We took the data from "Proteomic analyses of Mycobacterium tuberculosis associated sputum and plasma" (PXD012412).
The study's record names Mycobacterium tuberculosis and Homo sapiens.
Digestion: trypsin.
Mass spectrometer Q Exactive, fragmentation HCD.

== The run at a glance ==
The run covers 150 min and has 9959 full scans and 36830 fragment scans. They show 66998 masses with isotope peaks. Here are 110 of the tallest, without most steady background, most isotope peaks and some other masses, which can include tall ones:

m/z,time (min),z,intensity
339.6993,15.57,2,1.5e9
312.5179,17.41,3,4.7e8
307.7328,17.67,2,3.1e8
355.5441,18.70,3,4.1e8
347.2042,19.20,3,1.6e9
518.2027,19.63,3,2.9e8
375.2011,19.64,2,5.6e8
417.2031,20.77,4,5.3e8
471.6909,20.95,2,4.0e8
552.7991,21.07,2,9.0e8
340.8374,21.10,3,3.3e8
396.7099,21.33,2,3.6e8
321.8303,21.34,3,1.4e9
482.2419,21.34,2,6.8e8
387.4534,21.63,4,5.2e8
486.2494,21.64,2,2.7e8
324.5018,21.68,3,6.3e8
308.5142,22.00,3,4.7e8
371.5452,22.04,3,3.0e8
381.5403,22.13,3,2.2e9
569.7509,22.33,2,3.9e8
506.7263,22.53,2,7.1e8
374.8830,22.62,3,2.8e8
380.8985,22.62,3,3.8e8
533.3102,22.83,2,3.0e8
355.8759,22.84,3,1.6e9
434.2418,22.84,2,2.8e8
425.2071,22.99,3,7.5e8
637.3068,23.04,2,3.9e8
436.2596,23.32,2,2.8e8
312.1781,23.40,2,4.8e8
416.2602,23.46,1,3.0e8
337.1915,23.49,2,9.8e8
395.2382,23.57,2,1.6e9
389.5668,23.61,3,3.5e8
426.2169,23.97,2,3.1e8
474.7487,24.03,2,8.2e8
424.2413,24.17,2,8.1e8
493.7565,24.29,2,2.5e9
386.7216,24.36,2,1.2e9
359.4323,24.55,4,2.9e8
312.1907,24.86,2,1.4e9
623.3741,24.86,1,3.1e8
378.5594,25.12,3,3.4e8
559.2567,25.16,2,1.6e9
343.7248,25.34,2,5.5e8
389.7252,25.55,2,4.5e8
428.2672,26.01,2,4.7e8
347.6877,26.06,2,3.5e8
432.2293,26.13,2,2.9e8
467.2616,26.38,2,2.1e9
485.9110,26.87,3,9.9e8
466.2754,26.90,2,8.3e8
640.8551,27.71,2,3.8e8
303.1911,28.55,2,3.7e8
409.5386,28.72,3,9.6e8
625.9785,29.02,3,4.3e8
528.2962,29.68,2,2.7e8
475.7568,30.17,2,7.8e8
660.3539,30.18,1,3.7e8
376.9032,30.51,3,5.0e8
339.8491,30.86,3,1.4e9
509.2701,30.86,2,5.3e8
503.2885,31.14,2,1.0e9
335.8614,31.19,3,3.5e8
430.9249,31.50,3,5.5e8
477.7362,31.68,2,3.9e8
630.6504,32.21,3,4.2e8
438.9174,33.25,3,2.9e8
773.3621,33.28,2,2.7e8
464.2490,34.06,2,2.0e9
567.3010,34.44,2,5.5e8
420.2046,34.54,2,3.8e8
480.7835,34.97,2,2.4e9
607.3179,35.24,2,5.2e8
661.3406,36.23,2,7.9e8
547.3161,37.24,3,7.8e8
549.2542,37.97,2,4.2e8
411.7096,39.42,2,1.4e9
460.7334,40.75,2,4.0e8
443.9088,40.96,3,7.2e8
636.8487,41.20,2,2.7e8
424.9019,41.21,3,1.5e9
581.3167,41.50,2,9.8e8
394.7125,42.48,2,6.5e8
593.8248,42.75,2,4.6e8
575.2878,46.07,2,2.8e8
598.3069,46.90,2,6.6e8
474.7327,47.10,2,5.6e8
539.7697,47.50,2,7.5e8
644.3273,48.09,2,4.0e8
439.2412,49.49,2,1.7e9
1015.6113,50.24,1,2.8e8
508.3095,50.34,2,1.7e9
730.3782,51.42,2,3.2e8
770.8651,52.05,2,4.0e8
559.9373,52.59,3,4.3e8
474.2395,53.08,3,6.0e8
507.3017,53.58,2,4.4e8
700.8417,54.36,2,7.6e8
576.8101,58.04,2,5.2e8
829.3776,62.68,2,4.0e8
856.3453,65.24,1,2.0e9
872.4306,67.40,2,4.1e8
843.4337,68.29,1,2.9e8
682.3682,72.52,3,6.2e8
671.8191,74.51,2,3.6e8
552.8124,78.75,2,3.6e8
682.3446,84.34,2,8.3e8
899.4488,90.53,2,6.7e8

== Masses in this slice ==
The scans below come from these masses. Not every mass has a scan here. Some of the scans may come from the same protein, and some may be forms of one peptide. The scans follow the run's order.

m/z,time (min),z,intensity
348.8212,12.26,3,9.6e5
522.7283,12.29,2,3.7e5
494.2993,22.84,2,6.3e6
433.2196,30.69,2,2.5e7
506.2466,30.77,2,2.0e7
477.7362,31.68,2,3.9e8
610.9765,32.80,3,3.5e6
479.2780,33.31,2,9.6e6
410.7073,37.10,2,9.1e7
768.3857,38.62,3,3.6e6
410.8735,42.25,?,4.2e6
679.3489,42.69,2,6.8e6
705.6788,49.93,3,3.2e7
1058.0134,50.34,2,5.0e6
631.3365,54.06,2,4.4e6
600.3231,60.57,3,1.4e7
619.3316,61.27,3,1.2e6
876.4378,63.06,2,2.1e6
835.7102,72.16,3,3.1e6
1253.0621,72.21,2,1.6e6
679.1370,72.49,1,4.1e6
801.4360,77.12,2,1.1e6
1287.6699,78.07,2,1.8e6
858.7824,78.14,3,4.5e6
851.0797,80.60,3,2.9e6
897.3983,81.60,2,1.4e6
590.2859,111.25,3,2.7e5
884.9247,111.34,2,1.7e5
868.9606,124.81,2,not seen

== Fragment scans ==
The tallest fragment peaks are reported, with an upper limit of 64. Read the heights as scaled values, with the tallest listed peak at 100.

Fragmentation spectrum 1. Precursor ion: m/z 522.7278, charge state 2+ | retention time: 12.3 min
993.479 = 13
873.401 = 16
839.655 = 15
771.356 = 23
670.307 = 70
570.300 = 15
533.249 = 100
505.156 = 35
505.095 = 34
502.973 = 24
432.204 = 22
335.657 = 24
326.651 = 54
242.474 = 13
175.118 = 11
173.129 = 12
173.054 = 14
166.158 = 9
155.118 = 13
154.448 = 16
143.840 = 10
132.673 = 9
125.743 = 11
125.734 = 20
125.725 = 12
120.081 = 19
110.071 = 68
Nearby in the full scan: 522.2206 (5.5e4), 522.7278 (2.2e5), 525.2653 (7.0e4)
Marked peaks: imm H at 110.071, b2 at 173.054, y1 at 175.118, y5-H2O(2+) at 326.651, y5(2+) at 335.657, y3 at 432.204, y4 at 533.249, y5 at 670.307, y6 at 771.356
Peptide call: GDTTHTC(+57.02)PR (99%)

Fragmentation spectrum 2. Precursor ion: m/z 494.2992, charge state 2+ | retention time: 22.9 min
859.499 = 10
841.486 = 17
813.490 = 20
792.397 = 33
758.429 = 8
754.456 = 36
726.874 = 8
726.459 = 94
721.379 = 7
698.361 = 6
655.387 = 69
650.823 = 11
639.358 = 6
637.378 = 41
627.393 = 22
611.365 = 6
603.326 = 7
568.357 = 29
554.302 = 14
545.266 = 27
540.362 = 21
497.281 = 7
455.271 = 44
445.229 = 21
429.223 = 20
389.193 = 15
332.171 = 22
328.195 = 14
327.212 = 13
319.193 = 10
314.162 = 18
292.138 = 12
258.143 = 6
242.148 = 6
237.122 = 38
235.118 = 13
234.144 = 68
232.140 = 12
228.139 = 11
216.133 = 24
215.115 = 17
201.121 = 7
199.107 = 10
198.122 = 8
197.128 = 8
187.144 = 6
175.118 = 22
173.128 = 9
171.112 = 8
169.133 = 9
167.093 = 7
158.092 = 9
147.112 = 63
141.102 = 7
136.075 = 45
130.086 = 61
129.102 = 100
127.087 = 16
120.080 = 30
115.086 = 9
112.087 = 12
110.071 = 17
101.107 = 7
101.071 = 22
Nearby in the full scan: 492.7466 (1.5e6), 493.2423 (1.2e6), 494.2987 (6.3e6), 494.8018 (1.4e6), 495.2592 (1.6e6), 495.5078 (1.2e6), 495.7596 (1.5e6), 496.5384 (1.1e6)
Marked peaks: a1 at 101.107, imm R-NH3 at 112.087, y1-H2O at 129.102, y1-NH3 at 130.086, y1 at 147.112, y2-H2O at 216.133, y2 at 234.144, b5-H2O(2+) at 319.193, b5(2+) at 328.195, a5 at 627.393, b5-H2O at 637.378, b5 at 655.387, a6 at 726.459, b6 at 754.456, a7 at 813.490, b7 at 841.486, y7 at 859.499
Peptide call: KRE(+57.02)AIVSK (40%) / another sequence or form (60%)

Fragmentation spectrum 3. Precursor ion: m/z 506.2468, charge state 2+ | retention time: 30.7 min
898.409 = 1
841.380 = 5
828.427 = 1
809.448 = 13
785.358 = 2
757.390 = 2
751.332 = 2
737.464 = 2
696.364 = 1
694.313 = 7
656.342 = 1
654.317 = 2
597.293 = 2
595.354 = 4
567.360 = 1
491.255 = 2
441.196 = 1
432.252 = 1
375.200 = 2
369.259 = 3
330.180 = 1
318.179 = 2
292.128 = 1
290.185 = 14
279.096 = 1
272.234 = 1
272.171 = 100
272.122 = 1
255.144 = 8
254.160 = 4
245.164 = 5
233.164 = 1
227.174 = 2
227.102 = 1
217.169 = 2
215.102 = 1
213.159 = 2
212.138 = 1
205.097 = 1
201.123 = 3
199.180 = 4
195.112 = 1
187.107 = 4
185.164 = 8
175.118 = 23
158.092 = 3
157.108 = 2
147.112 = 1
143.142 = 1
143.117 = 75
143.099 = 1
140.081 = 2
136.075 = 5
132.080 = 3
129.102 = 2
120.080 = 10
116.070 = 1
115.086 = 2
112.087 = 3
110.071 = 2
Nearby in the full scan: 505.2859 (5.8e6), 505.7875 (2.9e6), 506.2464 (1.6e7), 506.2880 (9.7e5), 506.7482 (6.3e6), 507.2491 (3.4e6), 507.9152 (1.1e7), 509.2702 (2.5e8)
Marked peaks: imm R-NH3 at 112.087, imm F at 120.080, imm Y at 136.075, a1 at 143.117, y1-H2O at 157.108, y1-NH3 at 158.092, y1 at 175.118, internal-FG at 205.097, y2-H2O at 254.160, y2-NH3 at 255.144, y2 at 272.171, internal-YD at 279.096, a2 at 290.185, internal-FGS at 292.128, b2 at 318.179, b3 at 375.200, y6 at 694.313, y7 at 841.380
Peptide call: (+57.02)-IFGSYDPR (70%) / another sequence or form (30%)

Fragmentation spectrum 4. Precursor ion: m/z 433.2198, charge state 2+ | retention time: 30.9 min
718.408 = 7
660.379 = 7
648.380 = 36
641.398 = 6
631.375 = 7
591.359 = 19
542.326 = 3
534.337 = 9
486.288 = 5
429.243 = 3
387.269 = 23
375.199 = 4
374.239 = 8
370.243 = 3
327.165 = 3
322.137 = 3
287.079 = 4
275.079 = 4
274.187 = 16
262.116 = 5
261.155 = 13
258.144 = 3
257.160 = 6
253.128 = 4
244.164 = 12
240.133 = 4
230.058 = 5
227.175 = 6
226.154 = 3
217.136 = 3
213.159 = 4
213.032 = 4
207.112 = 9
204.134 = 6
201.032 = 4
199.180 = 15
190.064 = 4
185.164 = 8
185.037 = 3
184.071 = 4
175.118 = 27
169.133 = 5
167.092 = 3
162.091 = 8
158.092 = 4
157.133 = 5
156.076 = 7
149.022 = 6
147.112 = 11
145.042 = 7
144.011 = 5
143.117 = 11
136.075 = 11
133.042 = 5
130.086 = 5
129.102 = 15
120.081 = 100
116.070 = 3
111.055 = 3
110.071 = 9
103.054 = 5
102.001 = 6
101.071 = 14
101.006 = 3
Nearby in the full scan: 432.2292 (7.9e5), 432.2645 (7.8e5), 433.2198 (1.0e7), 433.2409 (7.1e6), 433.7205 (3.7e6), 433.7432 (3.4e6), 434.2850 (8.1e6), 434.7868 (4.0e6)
Marked peaks: imm F at 120.081, imm C(cam) at 133.042, y1-NH3 at 158.092, y1 at 175.118, internal-LV-CO at 185.164, a1 at 190.064, internal-LV at 213.159, y2-NH3 at 257.160, internal-GGF at 262.116, y2 at 274.187, b2 at 275.079, y3-NH3 at 370.243, internal-GGFL at 375.199, y3 at 387.269, y4 at 534.337, y5 at 591.359, y6 at 648.380
Peptide call: (+57.02)-C(+57.02)GGFLVR (90%)

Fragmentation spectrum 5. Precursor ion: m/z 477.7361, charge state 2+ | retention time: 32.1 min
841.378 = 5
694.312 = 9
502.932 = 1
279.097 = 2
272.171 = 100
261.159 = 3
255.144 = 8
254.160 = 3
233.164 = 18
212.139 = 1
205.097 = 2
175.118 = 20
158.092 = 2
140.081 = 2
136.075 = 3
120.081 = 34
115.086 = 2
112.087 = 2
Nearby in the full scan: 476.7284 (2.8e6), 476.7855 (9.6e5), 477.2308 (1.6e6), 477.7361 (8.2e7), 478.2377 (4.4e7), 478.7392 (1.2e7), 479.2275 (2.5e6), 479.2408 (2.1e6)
Marked peaks: imm R-NH3 at 112.087, imm F at 120.081, imm Y at 136.075, y1-NH3 at 158.092, y1 at 175.118, internal-FG at 205.097, a2 at 233.164, y2-H2O at 254.160, y2-NH3 at 255.144, b2 at 261.159, y2 at 272.171, internal-YD at 279.097, y6 at 694.312, y7 at 841.378
Peptide call: IFGSYDPR (99%)

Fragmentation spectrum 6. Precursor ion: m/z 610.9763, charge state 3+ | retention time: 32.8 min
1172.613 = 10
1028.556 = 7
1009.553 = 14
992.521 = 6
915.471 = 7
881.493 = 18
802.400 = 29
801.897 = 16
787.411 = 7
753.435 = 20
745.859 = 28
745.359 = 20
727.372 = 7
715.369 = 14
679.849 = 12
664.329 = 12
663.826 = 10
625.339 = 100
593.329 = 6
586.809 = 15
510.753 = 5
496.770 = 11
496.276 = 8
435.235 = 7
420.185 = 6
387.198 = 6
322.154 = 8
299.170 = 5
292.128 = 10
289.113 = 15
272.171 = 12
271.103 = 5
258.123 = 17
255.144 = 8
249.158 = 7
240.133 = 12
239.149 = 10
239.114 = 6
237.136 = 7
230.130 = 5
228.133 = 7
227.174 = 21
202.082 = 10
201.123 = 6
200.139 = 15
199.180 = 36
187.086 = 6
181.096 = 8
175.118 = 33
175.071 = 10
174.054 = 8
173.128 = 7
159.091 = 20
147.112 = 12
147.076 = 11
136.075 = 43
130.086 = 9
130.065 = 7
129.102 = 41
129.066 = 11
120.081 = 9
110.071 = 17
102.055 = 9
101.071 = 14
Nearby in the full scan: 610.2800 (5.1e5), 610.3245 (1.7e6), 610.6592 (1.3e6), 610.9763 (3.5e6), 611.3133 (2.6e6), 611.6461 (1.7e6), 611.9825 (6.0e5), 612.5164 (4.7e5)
Marked peaks: imm Q at 101.071, imm Y at 136.075, a2 at 147.076, imm W at 159.091, b2 at 175.071, y1 at 175.118, internal-NL-CO at 200.139, internal-SN at 202.082, internal-NL at 228.133, internal-AW-CO at 230.130, y2-NH3 at 255.144, internal-AW at 258.123, b3-H2O at 271.103, y2 at 272.171, b3 at 289.113, internal-YQ at 292.128, internal-NLA at 299.170, internal-YQQ at 420.185, y9-NH3(2+) at 496.770, y10(2+) at 586.809, y6 at 625.339, y11(2+) at 679.849, y12(2+) at 715.369, y7 at 753.435, y8 at 881.493, y9-NH3 at 992.521, y9 at 1009.553, y10 at 1172.613
Peptide call: SSNLAWYQQKPGQAPR (99%)

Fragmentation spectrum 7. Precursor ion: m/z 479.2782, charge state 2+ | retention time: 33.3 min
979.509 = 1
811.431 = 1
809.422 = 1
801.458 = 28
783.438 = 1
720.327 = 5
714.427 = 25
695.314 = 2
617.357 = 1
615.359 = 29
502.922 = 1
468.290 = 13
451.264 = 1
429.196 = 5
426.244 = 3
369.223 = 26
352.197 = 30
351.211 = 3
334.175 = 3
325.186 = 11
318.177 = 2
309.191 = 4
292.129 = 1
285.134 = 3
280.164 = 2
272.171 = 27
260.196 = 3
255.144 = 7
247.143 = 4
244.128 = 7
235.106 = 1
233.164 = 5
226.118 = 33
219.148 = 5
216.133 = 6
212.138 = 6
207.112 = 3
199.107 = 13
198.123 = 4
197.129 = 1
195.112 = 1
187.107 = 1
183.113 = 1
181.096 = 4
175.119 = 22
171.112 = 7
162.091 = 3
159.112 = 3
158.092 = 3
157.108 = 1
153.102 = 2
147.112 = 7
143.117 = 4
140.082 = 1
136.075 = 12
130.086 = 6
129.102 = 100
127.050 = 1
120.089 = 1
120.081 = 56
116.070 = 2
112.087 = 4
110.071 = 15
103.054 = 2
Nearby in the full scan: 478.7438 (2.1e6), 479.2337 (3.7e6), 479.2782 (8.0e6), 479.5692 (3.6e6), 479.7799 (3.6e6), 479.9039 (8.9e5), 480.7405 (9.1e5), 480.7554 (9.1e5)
Marked peaks: imm R-NH3 at 112.087, imm F at 120.081, a1 at 129.102, y1-H2O at 157.108, y1-NH3 at 158.092, internal-SV-CO at 159.112, y1 at 175.119, internal-SV at 187.107, internal-PP at 195.112, internal-VP at 197.129, a2 at 216.133, internal-VF-CO at 219.148, b2-H2O at 226.118, b2 at 244.128, internal-VF at 247.143, y2-NH3 at 255.144, y2 at 272.171, b3-H2O at 325.186, internal-SVF at 334.175, y3-H2O at 351.211, y3-NH3 at 352.197, y3 at 369.223, y4-NH3 at 451.264, y4 at 468.290, y5 at 615.359, y6 at 714.427, b7 at 783.438, y7 at 801.458
Peptide call: (+57.02)-VSVFVPPR (90%)

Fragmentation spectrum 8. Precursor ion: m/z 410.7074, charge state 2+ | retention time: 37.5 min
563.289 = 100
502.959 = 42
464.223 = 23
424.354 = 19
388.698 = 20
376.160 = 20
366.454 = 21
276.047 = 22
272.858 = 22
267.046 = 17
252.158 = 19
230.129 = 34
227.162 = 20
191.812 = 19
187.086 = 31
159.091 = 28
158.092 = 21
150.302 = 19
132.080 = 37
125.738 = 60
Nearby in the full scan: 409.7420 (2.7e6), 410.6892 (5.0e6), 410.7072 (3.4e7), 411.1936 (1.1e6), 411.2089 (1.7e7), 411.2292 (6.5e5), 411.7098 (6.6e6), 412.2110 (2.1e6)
Marked peaks: y1-NH3 at 158.092, imm W at 159.091, a2 at 230.129, y5 at 563.289
Peptide call: WAAYGPR (60%) / another sequence or form (40%)

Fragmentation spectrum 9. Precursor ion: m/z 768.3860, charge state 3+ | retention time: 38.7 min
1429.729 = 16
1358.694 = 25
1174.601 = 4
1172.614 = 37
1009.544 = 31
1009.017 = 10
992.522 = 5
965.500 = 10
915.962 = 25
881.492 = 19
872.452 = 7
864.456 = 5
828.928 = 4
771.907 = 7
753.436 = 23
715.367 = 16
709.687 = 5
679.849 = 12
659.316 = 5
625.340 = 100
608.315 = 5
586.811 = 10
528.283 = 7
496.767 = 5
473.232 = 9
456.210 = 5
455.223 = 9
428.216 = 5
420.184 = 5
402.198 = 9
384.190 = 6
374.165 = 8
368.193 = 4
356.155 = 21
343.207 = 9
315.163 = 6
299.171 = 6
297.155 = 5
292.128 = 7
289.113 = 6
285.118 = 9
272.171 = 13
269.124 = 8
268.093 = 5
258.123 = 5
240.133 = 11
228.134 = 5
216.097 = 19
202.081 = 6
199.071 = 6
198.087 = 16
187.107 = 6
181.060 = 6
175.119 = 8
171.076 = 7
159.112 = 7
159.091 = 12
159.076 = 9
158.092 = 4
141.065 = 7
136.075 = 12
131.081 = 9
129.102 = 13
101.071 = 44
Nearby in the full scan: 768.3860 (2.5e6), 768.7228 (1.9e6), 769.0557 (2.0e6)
Against scan 6, the neutral mass is about 472.23 Da heavier. Recurring here: scan 6's y6, y7, y8, y9, y10, y10(2+), y11(2+) and y12(2+).
Marked peaks: imm Q at 101.071, a2 at 131.081, imm Y at 136.075, b2-H2O at 141.065, y1-NH3 at 158.092, b2 at 159.076, imm W at 159.091, internal-SV-CO at 159.112, y1 at 175.119, internal-SV at 187.107, internal-SQ-H2O at 198.087, internal-SN at 202.081, internal-SQ at 216.097, internal-NL at 228.134, internal-AW at 258.123, b3-H2O at 269.124, y2 at 272.171, internal-SSN at 289.113, internal-YQ at 292.128, internal-QAP at 297.155, internal-NLA at 299.171, internal-QSV at 315.163, y3 at 343.207, b4-H2O at 356.155, b4 at 374.165, internal-SQSV at 402.198, internal-YQQ at 420.184, b5-H2O at 455.223, b5-NH3 at 456.210, b5 at 473.232, y9-NH3(2+) at 496.767, y5 at 528.283, y10(2+) at 586.811, y6-NH3 at 608.315, y6 at 625.340, y11(2+) at 679.849, y12(2+) at 715.367, y7 at 753.436, y13(2+) at 771.907, y14(2+) at 828.928, y8-NH3 at 864.456, y15(2+) at 872.452, y8 at 881.492, y16(2+) at 915.962, y17(2+) at 965.500, y9-NH3 at 992.522, y18(2+) at 1009.017, y9 at 1009.544, y10 at 1172.614, y11 at 1358.694, y12 at 1429.729
Peptide call: ASQSVSSNLAWYQQKPGQAPR (99%)

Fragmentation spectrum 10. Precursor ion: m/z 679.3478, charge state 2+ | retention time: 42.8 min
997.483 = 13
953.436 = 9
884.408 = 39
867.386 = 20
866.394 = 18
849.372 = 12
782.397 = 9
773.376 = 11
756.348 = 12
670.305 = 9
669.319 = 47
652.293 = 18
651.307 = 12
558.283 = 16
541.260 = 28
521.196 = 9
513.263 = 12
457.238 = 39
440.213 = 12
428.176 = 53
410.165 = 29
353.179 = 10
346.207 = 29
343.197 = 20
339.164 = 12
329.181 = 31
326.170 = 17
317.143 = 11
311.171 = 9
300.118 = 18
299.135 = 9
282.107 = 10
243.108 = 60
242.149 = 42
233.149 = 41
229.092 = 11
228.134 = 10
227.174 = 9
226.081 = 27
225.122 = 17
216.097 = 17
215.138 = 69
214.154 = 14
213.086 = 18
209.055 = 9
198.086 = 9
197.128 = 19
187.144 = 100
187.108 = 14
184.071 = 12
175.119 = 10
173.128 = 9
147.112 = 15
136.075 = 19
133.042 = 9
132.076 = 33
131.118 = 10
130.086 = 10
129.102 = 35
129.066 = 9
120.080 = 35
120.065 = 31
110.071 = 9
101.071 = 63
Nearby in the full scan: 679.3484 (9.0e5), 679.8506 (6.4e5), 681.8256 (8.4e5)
Marked peaks: imm Q at 101.071, y1 at 120.065, a2 at 187.144, b2-H2O at 197.128, b2 at 215.138, y2 at 233.149, internal-PDS-H2O at 282.107, internal-PDS at 300.118, b3-H2O at 311.171, b3 at 329.181, y3-H2O at 343.197, internal-QPDS at 428.176, b4-NH3 at 440.213, b4 at 457.238, internal-PDSQL at 541.260, b6-H2O at 651.307, b6-NH3 at 652.293, b6 at 669.319, b7 at 756.348, b8-H2O at 866.394, b8-NH3 at 867.386, b8 at 884.408, b9 at 997.483
Peptide call: TLNQPDSQLQLT (99%)

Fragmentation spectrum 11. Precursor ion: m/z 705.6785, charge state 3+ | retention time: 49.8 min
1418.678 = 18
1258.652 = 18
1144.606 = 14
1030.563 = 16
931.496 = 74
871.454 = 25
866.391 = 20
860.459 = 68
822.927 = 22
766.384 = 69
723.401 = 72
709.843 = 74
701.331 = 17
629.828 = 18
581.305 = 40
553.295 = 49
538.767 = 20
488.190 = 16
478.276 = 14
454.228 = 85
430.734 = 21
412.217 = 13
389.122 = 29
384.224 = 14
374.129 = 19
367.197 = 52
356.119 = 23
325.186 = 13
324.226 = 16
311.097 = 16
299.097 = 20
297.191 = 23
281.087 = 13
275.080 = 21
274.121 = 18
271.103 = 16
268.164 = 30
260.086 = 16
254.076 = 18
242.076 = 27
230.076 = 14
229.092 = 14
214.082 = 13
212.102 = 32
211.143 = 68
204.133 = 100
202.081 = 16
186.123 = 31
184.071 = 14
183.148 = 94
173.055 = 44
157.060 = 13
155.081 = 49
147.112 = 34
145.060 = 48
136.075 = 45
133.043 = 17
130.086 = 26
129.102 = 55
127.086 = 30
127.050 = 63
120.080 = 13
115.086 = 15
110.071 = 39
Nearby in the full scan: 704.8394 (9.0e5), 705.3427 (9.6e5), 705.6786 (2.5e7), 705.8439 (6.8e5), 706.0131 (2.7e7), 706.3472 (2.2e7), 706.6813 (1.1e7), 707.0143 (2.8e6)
Marked peaks: imm H at 110.071, internal-GP-CO at 127.086, y1-H2O at 129.102, y1-NH3 at 130.086, imm C(cam) at 133.043, imm Y at 136.075, a2 at 145.060, y1 at 147.112, internal-GP at 155.081, b2 at 173.055, internal-PL-CO at 183.148, internal-SGG-H2O at 184.071, y2-H2O at 186.123, internal-SGG at 202.081, y2 at 204.133, internal-PL at 211.143, internal-GGP at 212.102, internal-NN at 229.092, b3-H2O at 242.076, b3 at 260.086, internal-GPL at 268.164, internal-LC(+57.02) at 274.121, internal-C(+57.02)N at 275.080, b4-H2O at 299.097, internal-PLL at 324.226, internal-GGPL at 325.186, b5-H2O at 356.119, y3 at 367.197, b5 at 374.129, internal-C(+57.02)NN at 389.122, y8(2+) at 430.734, y4 at 454.228, internal-C(+57.02)NNV at 488.190, y5 at 553.295, y12(2+) at 629.828, y13-NH3(2+) at 701.331, y13(2+) at 709.843, y7 at 723.401, y14(2+) at 766.384, y15(2+) at 822.927, y8 at 860.459, y16(2+) at 871.454, y9 at 931.496, y10 at 1030.563, y11 at 1144.606, y12 at 1258.652, y13 at 1418.678
Peptide call: GDSGGPLLC(+57.02)NNVAHGIVSYGK (99%)

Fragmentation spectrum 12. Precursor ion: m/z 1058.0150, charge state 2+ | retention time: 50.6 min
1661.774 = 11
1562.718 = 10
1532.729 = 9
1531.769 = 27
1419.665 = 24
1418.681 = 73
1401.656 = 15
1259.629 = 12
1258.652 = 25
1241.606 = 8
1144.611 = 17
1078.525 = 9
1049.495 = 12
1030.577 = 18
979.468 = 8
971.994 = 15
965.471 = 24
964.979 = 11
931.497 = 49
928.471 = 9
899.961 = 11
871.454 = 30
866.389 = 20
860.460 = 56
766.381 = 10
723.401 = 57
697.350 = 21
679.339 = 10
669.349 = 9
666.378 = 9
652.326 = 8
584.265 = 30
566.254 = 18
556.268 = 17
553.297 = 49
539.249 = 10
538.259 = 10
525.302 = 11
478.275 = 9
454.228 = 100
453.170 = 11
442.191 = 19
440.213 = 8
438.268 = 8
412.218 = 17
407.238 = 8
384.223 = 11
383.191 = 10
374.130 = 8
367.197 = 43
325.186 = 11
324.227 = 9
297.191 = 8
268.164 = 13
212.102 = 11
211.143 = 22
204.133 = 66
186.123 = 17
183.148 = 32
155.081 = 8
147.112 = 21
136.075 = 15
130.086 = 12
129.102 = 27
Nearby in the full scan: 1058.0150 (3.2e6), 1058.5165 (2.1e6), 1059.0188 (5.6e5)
The same neutral mass as scan 11, at another charge. Shared peaks include scan 11's y7, y8, y9, y11, y12, y13, y14(2+) and y16(2+).
Marked peaks: y1-H2O at 129.102, y1-NH3 at 130.086, imm Y at 136.075, y1 at 147.112, internal-GP at 155.081, internal-PL-CO at 183.148, y2-H2O at 186.123, y2 at 204.133, internal-PL at 211.143, internal-GGP at 212.102, internal-GPL at 268.164, internal-PLL at 324.227, internal-GGPL at 325.186, y3 at 367.197, b5 at 374.130, internal-HGIV at 407.238, b6-H2O at 453.170, y4 at 454.228, y5 at 553.297, a7 at 556.268, b7-H2O at 566.254, b7 at 584.265, y6 at 666.378, b8-H2O at 679.339, b8 at 697.350, y7 at 723.401, y14(2+) at 766.381, y8 at 860.460, y16(2+) at 871.454, y17(2+) at 899.961, y18(2+) at 928.471, y9 at 931.497, y19(2+) at 971.994, p-NH3(2+) at 1049.495, y11 at 1144.611, y12 at 1258.652, y13-NH3 at 1401.656, y13 at 1418.681, y14 at 1531.769
Peptide call: GDSGGPLLC(+57.02)NNVAHGIVSYGK (99%)

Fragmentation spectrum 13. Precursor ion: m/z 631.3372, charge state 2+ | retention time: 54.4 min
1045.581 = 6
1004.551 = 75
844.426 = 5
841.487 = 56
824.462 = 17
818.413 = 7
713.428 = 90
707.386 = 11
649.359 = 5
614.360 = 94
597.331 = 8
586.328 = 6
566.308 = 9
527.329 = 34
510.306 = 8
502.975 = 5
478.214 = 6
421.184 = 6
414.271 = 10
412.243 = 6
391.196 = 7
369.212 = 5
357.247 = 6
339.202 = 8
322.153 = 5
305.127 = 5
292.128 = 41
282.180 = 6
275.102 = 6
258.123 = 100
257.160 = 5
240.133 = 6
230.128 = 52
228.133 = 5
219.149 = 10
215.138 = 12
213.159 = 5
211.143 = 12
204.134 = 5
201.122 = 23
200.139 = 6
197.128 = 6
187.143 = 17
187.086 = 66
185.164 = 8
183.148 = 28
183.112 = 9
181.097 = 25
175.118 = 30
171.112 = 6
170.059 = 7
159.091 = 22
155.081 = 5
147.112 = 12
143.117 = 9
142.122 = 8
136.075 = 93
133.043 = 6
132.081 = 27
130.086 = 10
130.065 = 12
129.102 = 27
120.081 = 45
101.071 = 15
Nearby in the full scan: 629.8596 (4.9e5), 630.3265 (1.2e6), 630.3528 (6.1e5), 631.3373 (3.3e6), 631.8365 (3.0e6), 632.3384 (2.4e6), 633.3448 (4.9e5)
Marked peaks: imm Q at 101.071, imm Y at 136.075, imm W at 159.091, y1 at 175.118, internal-PL-CO at 183.148, internal-QV-CO at 200.139, internal-PL at 211.143, internal-QV at 228.133, a2 at 230.128, b2 at 258.123, internal-PLA at 282.180, internal-YQ at 292.128, internal-SPLA at 369.212, internal-YQV at 391.196, y8-H2O(2+) at 412.243, b3 at 421.184, y5-NH3 at 510.306, y5 at 527.329, y6-NH3 at 597.331, y6 at 614.360, y7 at 713.428, y8-NH3 at 824.462, y8 at 841.487, y9 at 1004.551
Peptide call: AWYQVSPLAAR (99%)

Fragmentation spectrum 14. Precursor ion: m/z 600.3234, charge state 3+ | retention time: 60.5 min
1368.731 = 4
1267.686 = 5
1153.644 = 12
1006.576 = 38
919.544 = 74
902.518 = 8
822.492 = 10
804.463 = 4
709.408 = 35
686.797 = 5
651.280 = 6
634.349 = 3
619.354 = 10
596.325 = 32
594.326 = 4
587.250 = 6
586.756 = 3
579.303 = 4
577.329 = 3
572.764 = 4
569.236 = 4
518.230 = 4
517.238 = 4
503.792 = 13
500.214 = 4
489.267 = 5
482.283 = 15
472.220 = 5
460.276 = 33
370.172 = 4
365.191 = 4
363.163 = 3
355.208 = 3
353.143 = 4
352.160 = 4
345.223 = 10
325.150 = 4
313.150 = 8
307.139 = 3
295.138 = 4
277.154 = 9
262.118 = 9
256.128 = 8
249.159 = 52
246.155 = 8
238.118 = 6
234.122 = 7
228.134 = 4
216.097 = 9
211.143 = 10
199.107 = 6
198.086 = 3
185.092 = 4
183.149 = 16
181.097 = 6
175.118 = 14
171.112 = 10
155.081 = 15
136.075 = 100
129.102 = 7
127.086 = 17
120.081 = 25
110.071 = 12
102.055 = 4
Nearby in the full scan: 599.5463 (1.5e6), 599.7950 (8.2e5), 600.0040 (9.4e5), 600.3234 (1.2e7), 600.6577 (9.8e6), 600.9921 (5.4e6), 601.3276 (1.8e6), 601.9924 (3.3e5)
Marked peaks: imm H at 110.071, imm F at 120.081, internal-GP-CO at 127.086, imm Y at 136.075, internal-GP at 155.081, internal-VA at 171.112, y1 at 175.118, internal-PT-H2O at 181.097, internal-PI-CO at 183.149, internal-SP at 185.092, internal-TN-H2O at 198.086, internal-PT at 199.107, internal-PI at 211.143, internal-TN at 216.097, internal-IN at 228.134, internal-NF-CO at 234.122, internal-GPT-H2O at 238.118, y2 at 246.155, a2 at 249.159, internal-GPT at 256.128, internal-NF at 262.118, b2 at 277.154, internal-PTN-H2O at 295.138, internal-PTN at 313.150, y3 at 345.223, y6(2+) at 355.208, internal-TNF at 363.163, internal-INH at 365.191, internal-GPTN at 370.172, y8(2+) at 460.276, y4 at 482.283, y13(3+) at 489.267, y9(2+) at 503.792, y10(2+) at 577.329, y5-NH3 at 579.303, p-H2O(3+) at 594.326, y5 at 596.325, y11(2+) at 634.349, y6 at 709.408, y7 at 822.492, y8-NH3 at 902.518, y8 at 919.544, y9 at 1006.576, y10 at 1153.644, y11 at 1267.686, y12 at 1368.731
Peptide call: LYGPTNFSPIINHVAR (99%)

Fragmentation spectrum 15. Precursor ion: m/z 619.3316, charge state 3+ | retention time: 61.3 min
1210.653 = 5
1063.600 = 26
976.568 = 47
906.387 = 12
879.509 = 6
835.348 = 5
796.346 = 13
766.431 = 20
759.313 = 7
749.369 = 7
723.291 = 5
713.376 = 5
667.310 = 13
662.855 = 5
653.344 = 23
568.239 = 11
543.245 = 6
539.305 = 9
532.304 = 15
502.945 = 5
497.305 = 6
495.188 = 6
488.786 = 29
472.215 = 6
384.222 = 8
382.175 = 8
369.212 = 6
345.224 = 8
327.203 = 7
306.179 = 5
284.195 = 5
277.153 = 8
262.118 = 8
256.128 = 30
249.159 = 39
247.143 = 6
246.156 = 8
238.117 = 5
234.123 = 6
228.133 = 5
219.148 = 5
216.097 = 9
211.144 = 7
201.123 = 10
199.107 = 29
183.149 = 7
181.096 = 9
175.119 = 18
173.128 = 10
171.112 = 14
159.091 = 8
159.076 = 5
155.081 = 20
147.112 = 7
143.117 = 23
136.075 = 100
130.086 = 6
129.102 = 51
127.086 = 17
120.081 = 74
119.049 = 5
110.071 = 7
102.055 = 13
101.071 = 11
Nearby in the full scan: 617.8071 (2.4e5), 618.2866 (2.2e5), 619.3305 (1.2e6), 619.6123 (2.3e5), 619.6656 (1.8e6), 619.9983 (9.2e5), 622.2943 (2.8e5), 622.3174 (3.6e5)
Compared with scan 14, this peptide measures about 57.02 Da heavier. The peaks in common include that scan's b2, y1, y2 and y3. Shifted by that mass: scan 14's y4 to 539.305, y5 to 653.344, y6 to 766.431, y7 to 879.509, y8 to 976.568.
Marked peaks: imm H at 110.071, imm F at 120.081, internal-GP-CO at 127.086, imm Y at 136.075, internal-VA-CO at 143.117, internal-GP at 155.081, internal-VA at 171.112, y1 at 175.119, internal-PT-H2O at 181.096, internal-PI-CO at 183.149, internal-PT at 199.107, internal-PI at 211.144, internal-TN at 216.097, internal-IN at 228.133, internal-NF-CO at 234.123, internal-GPT-H2O at 238.117, y2 at 246.156, a2 at 249.159, internal-GPT at 256.128, internal-NF at 262.118, b2 at 277.153, a3 at 306.179, y3 at 345.224, y8(2+) at 488.786, y9(2+) at 532.304, y4 at 539.305, y5 at 653.344, y11(2+) at 662.855, y12(2+) at 713.376, y6 at 766.431, y7 at 879.509, y8 at 976.568, y9 at 1063.600, y10 at 1210.653
Peptide call: LYGPTNFSPIINH(+57.02)VAR (90%)

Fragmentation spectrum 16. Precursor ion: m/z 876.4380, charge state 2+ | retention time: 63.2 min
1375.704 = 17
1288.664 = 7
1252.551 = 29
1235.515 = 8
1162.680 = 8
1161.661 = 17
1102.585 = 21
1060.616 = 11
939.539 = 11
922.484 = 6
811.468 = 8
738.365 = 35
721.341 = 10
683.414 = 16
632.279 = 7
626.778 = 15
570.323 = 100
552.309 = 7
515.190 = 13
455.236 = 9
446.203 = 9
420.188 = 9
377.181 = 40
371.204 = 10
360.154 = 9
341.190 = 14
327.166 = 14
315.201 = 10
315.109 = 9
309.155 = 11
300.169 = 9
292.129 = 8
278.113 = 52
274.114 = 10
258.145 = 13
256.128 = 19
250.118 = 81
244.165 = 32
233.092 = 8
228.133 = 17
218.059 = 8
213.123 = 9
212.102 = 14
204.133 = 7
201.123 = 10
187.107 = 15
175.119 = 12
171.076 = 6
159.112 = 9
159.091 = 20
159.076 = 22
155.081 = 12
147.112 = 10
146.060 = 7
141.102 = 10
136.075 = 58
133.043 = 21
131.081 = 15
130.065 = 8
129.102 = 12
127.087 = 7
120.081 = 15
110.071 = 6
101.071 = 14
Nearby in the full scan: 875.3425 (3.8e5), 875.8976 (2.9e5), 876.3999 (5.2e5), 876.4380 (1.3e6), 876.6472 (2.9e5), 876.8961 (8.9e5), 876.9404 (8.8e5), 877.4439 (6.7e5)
Marked peaks: imm Q at 101.071, internal-PG-CO at 127.087, y1-H2O at 129.102, internal-GT-CO at 131.081, imm Y at 136.075, y1 at 147.112, internal-PG at 155.081, internal-GT at 159.076, imm W at 159.091, internal-VS-CO at 159.112, internal-VS at 187.107, y2 at 244.165, a2 at 250.118, internal-PGT at 256.128, b2 at 278.113, internal-YQ at 292.129, y3 at 315.201, internal-PGTA at 327.166, b3-NH3 at 360.154, b3 at 377.181, internal-YQQ at 420.188, b4-H2O at 446.203, y6-H2O at 552.309, y6 at 570.323, b5-H2O at 632.279, y8 at 811.468, y10 at 1102.585, y11 at 1288.664, y12 at 1375.704
Peptide call: NYVSWYQQLPGTAPK (99%)

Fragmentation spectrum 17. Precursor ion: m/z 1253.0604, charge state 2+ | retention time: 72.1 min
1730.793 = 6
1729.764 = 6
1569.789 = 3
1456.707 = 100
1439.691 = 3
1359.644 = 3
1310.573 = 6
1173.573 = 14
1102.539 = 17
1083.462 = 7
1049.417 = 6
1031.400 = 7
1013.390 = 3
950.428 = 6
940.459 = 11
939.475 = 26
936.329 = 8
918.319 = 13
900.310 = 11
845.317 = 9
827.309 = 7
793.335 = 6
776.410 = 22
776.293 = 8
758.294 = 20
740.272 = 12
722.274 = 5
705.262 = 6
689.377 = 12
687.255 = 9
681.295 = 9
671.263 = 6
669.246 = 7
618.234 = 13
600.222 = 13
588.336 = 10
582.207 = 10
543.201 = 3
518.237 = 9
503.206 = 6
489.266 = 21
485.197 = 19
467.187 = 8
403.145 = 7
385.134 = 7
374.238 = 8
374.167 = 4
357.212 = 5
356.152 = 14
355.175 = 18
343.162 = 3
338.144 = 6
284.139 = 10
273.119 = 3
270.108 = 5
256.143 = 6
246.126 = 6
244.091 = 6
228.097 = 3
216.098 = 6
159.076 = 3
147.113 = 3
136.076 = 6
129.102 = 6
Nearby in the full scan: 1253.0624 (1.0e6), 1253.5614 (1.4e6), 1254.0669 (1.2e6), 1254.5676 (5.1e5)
Marked peaks: y1-H2O at 129.102, imm Y at 136.076, y1 at 147.113, internal-GT at 159.076, b3 at 216.098, internal-DQ at 244.091, internal-PW-CO at 256.143, b4 at 273.119, internal-PW at 284.139, internal-VDQ at 343.162, internal-PWA at 355.175, b5-H2O at 356.152, y3-NH3 at 357.212, b5 at 374.167, y3 at 374.238, internal-GTED at 403.145, b6-H2O at 485.197, y4 at 489.266, b6 at 503.206, internal-PWAY at 518.237, y5 at 588.336, b7-H2O at 600.222, b7 at 618.234, b8-H2O at 687.255, y6 at 689.377, b8 at 705.262, b9-H2O at 758.294, b9 at 776.293, y7 at 776.410, b10-H2O at 918.319, b10 at 936.329, y8 at 939.475, b11-H2O at 1031.400, b11 at 1049.417, y9 at 1102.539, y10 at 1173.573, y11 at 1359.644, y12-NH3 at 1439.691, y12 at 1456.707, y13 at 1569.789
Peptide call: SGAGTEDSAC(+57.02)IPWAYYSTVDQVK (99%)

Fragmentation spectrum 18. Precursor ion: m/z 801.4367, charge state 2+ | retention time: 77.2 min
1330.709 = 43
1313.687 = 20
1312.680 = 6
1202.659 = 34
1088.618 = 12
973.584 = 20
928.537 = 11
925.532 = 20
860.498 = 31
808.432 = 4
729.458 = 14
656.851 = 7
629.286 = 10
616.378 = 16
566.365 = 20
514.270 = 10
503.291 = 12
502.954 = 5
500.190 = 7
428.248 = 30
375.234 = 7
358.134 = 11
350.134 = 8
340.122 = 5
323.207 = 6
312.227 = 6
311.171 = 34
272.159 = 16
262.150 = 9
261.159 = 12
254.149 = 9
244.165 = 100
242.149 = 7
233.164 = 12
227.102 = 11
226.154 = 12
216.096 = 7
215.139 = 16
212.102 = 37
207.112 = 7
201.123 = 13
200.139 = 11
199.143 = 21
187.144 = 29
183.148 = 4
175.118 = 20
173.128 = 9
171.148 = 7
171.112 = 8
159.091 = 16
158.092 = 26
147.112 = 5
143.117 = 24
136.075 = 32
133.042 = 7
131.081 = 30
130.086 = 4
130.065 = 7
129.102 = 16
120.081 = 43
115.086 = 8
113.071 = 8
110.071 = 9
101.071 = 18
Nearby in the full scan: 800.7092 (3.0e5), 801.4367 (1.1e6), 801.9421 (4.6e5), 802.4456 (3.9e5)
Marked peaks: imm Q at 101.071, a1 at 131.081, y1-NH3 at 158.092, internal-LS-CO at 173.128, y1 at 175.118, internal-LS at 201.123, internal-IQ at 242.149, a2 at 244.165, b2-H2O at 254.149, y2 at 262.150, b2 at 272.159, internal-QND at 358.134, y3 at 375.234, y4 at 503.291, y5 at 616.378, b5 at 629.286, y11-H2O(2+) at 656.851, y6 at 729.458, y7 at 860.498, y8 at 973.584, y9 at 1088.618, y10 at 1202.659, y11-NH3 at 1313.687, y11 at 1330.709
Peptide call: (+57.02)-TIQNDIMLLQLSR (50%) / another sequence or form (50%)

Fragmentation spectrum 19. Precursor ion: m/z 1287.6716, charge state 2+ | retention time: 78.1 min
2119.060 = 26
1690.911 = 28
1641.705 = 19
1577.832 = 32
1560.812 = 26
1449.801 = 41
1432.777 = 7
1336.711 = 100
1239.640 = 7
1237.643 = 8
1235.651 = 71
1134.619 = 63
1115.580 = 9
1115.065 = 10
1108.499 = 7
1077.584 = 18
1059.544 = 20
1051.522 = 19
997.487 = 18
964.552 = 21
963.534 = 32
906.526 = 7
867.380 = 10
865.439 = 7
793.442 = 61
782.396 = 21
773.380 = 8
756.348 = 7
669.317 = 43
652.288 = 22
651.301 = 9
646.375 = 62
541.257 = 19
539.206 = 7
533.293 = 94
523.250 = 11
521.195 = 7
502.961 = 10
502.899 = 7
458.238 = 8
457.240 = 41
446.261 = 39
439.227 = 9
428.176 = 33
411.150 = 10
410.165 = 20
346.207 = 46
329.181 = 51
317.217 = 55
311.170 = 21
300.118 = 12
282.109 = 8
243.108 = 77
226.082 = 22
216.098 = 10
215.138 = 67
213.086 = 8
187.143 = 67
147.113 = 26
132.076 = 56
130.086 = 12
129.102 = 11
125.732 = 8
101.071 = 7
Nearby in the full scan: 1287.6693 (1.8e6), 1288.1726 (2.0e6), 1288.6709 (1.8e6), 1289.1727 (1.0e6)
Against scan 10, the neutral mass is about 1216.65 Da heavier. Shared peaks include scan 10's b2, b3, b4, b6, b7 and b9. Moved by the same mass: that scan's y1 to 1336.711 (y13 here), y2 to 1449.801 (y14 here).
Marked peaks: imm Q at 101.071, y1-H2O at 129.102, y1-NH3 at 130.086, y1 at 147.113, a2 at 187.143, internal-PD at 213.086, b2 at 215.138, internal-SQ at 216.098, internal-NQ at 243.108, internal-PDS-H2O at 282.109, internal-PDS at 300.118, b3-H2O at 311.170, y3 at 317.217, b3 at 329.181, internal-QPDS at 428.176, b4-H2O at 439.227, y4 at 446.261, b4 at 457.240, y5 at 533.293, internal-PDSQL at 541.257, y6 at 646.375, b6-H2O at 651.301, b6-NH3 at 652.288, b6 at 669.317, b7 at 756.348, y7 at 793.442, b8-NH3 at 867.380, y8 at 906.526, y9 at 963.534, b9 at 997.487, y20(2+) at 1059.544, y10 at 1077.584, y21-NH3(2+) at 1115.065, y11 at 1134.619, y12 at 1235.651, y13 at 1336.711, y14-NH3 at 1432.777, y14 at 1449.801, y15-NH3 at 1560.812, y15 at 1577.832, y16 at 1690.911
Peptide call: TLNQPDSQLQLTTGNGLFLSEGLK (99%)

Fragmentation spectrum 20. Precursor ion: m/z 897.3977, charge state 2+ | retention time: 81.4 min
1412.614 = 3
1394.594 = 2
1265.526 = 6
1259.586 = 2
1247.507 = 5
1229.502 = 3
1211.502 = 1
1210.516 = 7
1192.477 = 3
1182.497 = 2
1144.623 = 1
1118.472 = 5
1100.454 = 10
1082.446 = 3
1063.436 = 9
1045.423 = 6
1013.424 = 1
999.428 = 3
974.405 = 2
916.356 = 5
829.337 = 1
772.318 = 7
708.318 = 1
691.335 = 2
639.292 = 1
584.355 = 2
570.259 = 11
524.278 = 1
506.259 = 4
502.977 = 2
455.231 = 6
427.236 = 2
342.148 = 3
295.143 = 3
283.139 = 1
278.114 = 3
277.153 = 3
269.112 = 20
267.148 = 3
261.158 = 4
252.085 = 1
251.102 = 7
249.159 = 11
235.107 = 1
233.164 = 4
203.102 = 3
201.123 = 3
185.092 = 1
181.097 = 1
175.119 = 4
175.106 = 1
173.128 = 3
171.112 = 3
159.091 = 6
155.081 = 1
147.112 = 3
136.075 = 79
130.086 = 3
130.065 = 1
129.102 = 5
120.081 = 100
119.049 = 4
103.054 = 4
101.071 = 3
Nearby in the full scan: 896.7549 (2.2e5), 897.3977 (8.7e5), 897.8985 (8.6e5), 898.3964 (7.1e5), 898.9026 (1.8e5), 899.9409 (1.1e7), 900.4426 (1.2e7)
Marked peaks: imm F at 120.081, imm Y at 136.075, a2 at 175.106, b2-H2O at 185.092, b2 at 203.102, internal-FL-CO at 233.164, internal-SF at 235.107, internal-LY-CO at 249.159, y2-H2O at 251.102, internal-FL at 261.158, internal-FF-CO at 267.148, y2 at 269.112, internal-LY at 277.153, internal-FF at 295.143, internal-PPM(+15.99) at 342.148, internal-PPM(+15.99)L at 455.231, internal-PPM(+15.99)LD at 570.259, b9 at 974.405, b10-H2O at 1013.424, b11-H2O at 1100.454, b11 at 1118.472, b12-H2O at 1247.507, b12 at 1265.526, b13-H2O at 1394.594, b13 at 1412.614
Peptide call: TTPPM(+15.99)LDSDGSFFLYS (85%) / another sequence or form (15%)

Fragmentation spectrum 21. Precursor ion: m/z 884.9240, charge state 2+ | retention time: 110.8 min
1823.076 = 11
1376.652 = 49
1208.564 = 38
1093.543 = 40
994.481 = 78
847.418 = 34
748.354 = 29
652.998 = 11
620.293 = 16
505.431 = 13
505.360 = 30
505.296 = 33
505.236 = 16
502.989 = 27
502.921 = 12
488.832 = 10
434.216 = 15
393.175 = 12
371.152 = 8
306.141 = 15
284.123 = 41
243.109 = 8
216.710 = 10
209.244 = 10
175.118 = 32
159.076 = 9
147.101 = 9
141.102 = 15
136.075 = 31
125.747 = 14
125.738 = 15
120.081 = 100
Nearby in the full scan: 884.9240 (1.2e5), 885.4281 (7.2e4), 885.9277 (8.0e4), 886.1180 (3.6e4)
Marked peaks: imm F at 120.081, b2 at 159.076, y1 at 175.118, internal-PAD at 284.123, b3 at 306.141, internal-SPAD at 371.152, b4 at 393.175, y3 at 434.216, y4 at 620.293, y5 at 748.354, y6 at 847.418, y7 at 994.481, y8 at 1093.543, y9 at 1208.564, y11 at 1376.652
Peptide call: TGFSPADVFVQWMQR (99%)

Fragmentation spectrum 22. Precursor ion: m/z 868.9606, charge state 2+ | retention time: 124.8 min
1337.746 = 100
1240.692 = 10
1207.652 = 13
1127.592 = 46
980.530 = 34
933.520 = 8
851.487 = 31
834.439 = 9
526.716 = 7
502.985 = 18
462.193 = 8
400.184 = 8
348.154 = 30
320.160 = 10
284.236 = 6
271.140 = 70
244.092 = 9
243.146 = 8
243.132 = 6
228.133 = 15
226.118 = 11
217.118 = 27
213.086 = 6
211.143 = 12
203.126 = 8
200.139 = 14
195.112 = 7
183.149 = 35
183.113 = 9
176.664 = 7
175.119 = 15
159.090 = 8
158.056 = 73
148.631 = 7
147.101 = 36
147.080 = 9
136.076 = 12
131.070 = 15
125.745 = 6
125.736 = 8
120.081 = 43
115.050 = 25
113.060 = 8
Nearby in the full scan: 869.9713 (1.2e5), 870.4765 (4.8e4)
Marked peaks: imm F at 120.081, imm Y at 136.076, b1 at 158.056, y1 at 175.119, internal-PL-CO at 183.149, internal-PL at 211.143, internal-LE at 243.132, a2 at 243.146, b2 at 271.140, b3 at 400.184, y7 at 851.487, y8 at 980.530, y9 at 1127.592, y10 at 1240.692, y11 at 1337.746
Peptide call: (+43.01)-NLEPLFETYLSVLR (85%) / another sequence or form (15%)

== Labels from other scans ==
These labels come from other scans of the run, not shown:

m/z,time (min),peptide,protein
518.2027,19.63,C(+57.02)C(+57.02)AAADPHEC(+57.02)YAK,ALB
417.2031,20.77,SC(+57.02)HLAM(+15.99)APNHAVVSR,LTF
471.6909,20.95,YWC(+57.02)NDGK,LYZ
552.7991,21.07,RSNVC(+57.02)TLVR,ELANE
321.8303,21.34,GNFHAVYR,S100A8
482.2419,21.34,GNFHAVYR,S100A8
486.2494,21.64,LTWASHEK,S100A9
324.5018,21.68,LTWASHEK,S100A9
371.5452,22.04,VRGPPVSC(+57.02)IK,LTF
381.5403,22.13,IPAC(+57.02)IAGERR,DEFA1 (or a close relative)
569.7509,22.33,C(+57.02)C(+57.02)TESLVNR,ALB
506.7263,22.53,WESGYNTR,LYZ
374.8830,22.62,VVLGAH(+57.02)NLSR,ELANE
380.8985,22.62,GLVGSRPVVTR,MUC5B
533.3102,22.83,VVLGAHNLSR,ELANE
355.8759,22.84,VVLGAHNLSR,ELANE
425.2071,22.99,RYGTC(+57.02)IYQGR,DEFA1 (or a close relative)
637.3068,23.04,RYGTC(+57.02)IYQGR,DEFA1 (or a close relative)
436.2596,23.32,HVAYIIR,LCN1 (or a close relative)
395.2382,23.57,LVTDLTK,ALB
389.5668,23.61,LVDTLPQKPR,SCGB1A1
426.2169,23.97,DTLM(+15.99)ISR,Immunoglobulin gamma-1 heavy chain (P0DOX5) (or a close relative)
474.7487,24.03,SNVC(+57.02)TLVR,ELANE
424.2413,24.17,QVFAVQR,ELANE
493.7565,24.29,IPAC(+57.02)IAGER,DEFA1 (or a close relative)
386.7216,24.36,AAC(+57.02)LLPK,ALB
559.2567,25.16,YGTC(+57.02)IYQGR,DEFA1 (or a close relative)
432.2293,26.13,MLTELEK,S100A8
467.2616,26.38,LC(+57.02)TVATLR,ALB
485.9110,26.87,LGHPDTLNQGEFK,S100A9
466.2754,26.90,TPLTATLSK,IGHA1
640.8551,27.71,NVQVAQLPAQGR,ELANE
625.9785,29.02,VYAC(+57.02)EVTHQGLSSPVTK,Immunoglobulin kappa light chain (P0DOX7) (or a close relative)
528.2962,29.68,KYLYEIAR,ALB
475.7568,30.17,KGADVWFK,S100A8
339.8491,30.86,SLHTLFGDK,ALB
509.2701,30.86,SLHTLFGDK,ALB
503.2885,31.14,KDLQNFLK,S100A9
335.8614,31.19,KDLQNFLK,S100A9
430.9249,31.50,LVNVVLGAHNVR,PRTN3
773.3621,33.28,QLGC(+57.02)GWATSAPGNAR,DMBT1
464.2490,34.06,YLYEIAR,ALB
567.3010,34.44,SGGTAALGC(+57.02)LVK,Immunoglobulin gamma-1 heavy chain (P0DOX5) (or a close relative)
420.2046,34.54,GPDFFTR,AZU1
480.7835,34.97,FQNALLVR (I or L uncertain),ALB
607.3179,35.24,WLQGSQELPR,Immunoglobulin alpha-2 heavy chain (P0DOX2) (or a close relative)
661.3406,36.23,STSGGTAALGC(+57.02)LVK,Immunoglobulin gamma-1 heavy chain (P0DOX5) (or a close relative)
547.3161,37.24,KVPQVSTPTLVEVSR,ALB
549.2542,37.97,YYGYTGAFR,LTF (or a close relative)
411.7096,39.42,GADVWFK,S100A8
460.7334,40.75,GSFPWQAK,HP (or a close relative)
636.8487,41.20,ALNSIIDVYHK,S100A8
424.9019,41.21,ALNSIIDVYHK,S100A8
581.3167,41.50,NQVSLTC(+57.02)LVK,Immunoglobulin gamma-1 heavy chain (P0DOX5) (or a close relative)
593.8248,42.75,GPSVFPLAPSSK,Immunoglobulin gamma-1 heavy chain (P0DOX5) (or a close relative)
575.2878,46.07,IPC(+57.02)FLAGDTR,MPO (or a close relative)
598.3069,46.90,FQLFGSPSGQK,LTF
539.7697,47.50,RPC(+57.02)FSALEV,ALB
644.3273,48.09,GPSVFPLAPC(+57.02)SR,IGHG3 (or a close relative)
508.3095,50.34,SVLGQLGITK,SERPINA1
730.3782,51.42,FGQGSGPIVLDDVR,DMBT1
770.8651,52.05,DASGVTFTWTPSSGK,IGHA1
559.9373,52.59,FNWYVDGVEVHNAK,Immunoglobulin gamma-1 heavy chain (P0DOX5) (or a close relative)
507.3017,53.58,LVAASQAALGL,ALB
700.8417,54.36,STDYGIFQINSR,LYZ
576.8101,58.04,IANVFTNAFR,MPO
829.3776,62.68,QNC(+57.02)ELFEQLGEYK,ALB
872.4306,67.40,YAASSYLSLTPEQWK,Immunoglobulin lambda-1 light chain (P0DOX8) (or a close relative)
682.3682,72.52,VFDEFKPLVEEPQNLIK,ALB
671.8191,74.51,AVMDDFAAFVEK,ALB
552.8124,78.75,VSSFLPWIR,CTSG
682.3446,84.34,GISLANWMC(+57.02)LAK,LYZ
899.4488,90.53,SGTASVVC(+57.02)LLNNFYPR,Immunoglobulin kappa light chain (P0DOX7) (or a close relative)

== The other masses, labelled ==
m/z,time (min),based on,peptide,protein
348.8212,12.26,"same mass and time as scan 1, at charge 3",GDTTHTC(+57.02)PR,IGHG3
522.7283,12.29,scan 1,GDTTHTC(+57.02)PR,IGHG3
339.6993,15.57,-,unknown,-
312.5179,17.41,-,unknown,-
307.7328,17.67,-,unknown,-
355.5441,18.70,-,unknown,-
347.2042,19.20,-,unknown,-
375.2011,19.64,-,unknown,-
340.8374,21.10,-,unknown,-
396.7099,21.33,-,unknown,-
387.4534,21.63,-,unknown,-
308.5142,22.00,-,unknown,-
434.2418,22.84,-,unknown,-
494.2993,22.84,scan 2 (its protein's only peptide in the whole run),KRE(+57.02)AIVSK (only a guess),"KIF27, if the peptide is right (rests on one peptide)"
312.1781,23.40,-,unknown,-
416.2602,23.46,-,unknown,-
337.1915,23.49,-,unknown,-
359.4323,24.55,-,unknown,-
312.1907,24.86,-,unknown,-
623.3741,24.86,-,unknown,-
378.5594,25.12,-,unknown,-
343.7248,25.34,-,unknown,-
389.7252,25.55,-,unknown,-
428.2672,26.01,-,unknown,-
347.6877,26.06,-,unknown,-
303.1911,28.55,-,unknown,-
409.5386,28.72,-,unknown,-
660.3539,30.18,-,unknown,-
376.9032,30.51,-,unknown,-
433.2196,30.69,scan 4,(+57.02)-C(+57.02)GGFLVR,CTSG
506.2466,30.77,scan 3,(+57.02)-IFGSYDPR (uncertain),"CTSG, if the peptide is right"
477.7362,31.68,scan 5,IFGSYDPR,CTSG
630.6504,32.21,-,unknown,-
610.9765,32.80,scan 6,SSNLAWYQQKPGQAPR,IGKV3-15 (or a close relative)
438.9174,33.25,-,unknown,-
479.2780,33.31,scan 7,(+57.02)-VSVFVPPR,IGHM (or a close relative)
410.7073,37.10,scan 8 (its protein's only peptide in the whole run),WAAYGPR (uncertain),"Uncharacterized protein (A0A655A2P3), if the peptide is right (rests on one peptide)"
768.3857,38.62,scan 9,ASQSVSSNLAWYQQKPGQAPR,IGKV3-15 (or a close relative)
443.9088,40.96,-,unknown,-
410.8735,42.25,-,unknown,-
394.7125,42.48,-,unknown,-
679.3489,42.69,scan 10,TLNQPDSQLQLT,SERPINA1
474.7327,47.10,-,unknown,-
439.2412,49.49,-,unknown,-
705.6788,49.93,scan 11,GDSGGPLLC(+57.02)NNVAHGIVSYGK,CTSG
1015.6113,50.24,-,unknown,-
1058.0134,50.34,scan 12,GDSGGPLLC(+57.02)NNVAHGIVSYGK,CTSG
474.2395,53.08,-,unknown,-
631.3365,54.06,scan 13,AWYQVSPLAAR,TSPO
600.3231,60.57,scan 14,LYGPTNFSPIINHVAR,CPNE3
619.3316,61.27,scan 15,LYGPTNFSPIINH(+57.02)VAR,CPNE3
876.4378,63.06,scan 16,NYVSWYQQLPGTAPK,IGLV1-51
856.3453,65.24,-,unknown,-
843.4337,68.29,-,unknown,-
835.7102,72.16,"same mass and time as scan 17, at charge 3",SGAGTEDSAC(+57.02)IPWAYYSTVDQVK,CP
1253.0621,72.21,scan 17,SGAGTEDSAC(+57.02)IPWAYYSTVDQVK,CP
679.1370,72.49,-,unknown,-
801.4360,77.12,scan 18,(+57.02)-TIQNDIMLLQLSR (only a guess),"CTSG, if the peptide is right"
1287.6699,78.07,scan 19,TLNQPDSQLQLTTGNGLFLSEGLK,SERPINA1
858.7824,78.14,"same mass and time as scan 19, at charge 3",TLNQPDSQLQLTTGNGLFLSEGLK,SERPINA1
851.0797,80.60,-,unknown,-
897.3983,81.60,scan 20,TTPPM(+15.99)LDSDGSFFLYS,IGHG3 (or a close relative)
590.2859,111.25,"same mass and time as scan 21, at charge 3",TGFSPADVFVQWMQR,IGHM (or a close relative)
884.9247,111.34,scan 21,TGFSPADVFVQWMQR,IGHM (or a close relative)
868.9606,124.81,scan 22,(+43.01)-NLEPLFETYLSVLR,"KRT4 (or a close relative), a contaminant"

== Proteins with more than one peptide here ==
- Scans 1 and 20: 2 peptides of Immunoglobulin heavy constant gamma 3 (IGHG3, P01860). These scans cover residues 105-113 and 323-338 of its 446 residues. 1 of the peptides could also come from a close relative.
- Scans 4, 5, 11 and 12: 3 peptides of Cathepsin G (CTSG, P08311). These scans cover residues 49-55, 175-182 and 199-219 of its 255 residues. Scans 3 and 18 may belong here too.
- Scans 6 and 9: 2 peptides of Immunoglobulin kappa variable 3-15 (IGKV3-15, P01624). These scans cover residues 45-65 of its 115 residues. Each could also come from a close relative.
- Scans 7 and 21: 2 peptides of Immunoglobulin heavy constant mu (IGHM, P01871). These scans cover residues 113-120 and 354-368 of its 474 residues. Each could also come from a close relative.
- Scans 10 and 19: 2 peptides of Alpha-1-antitrypsin (SERPINA1, P01009). These scans cover residues 126-149 of its 418 residues.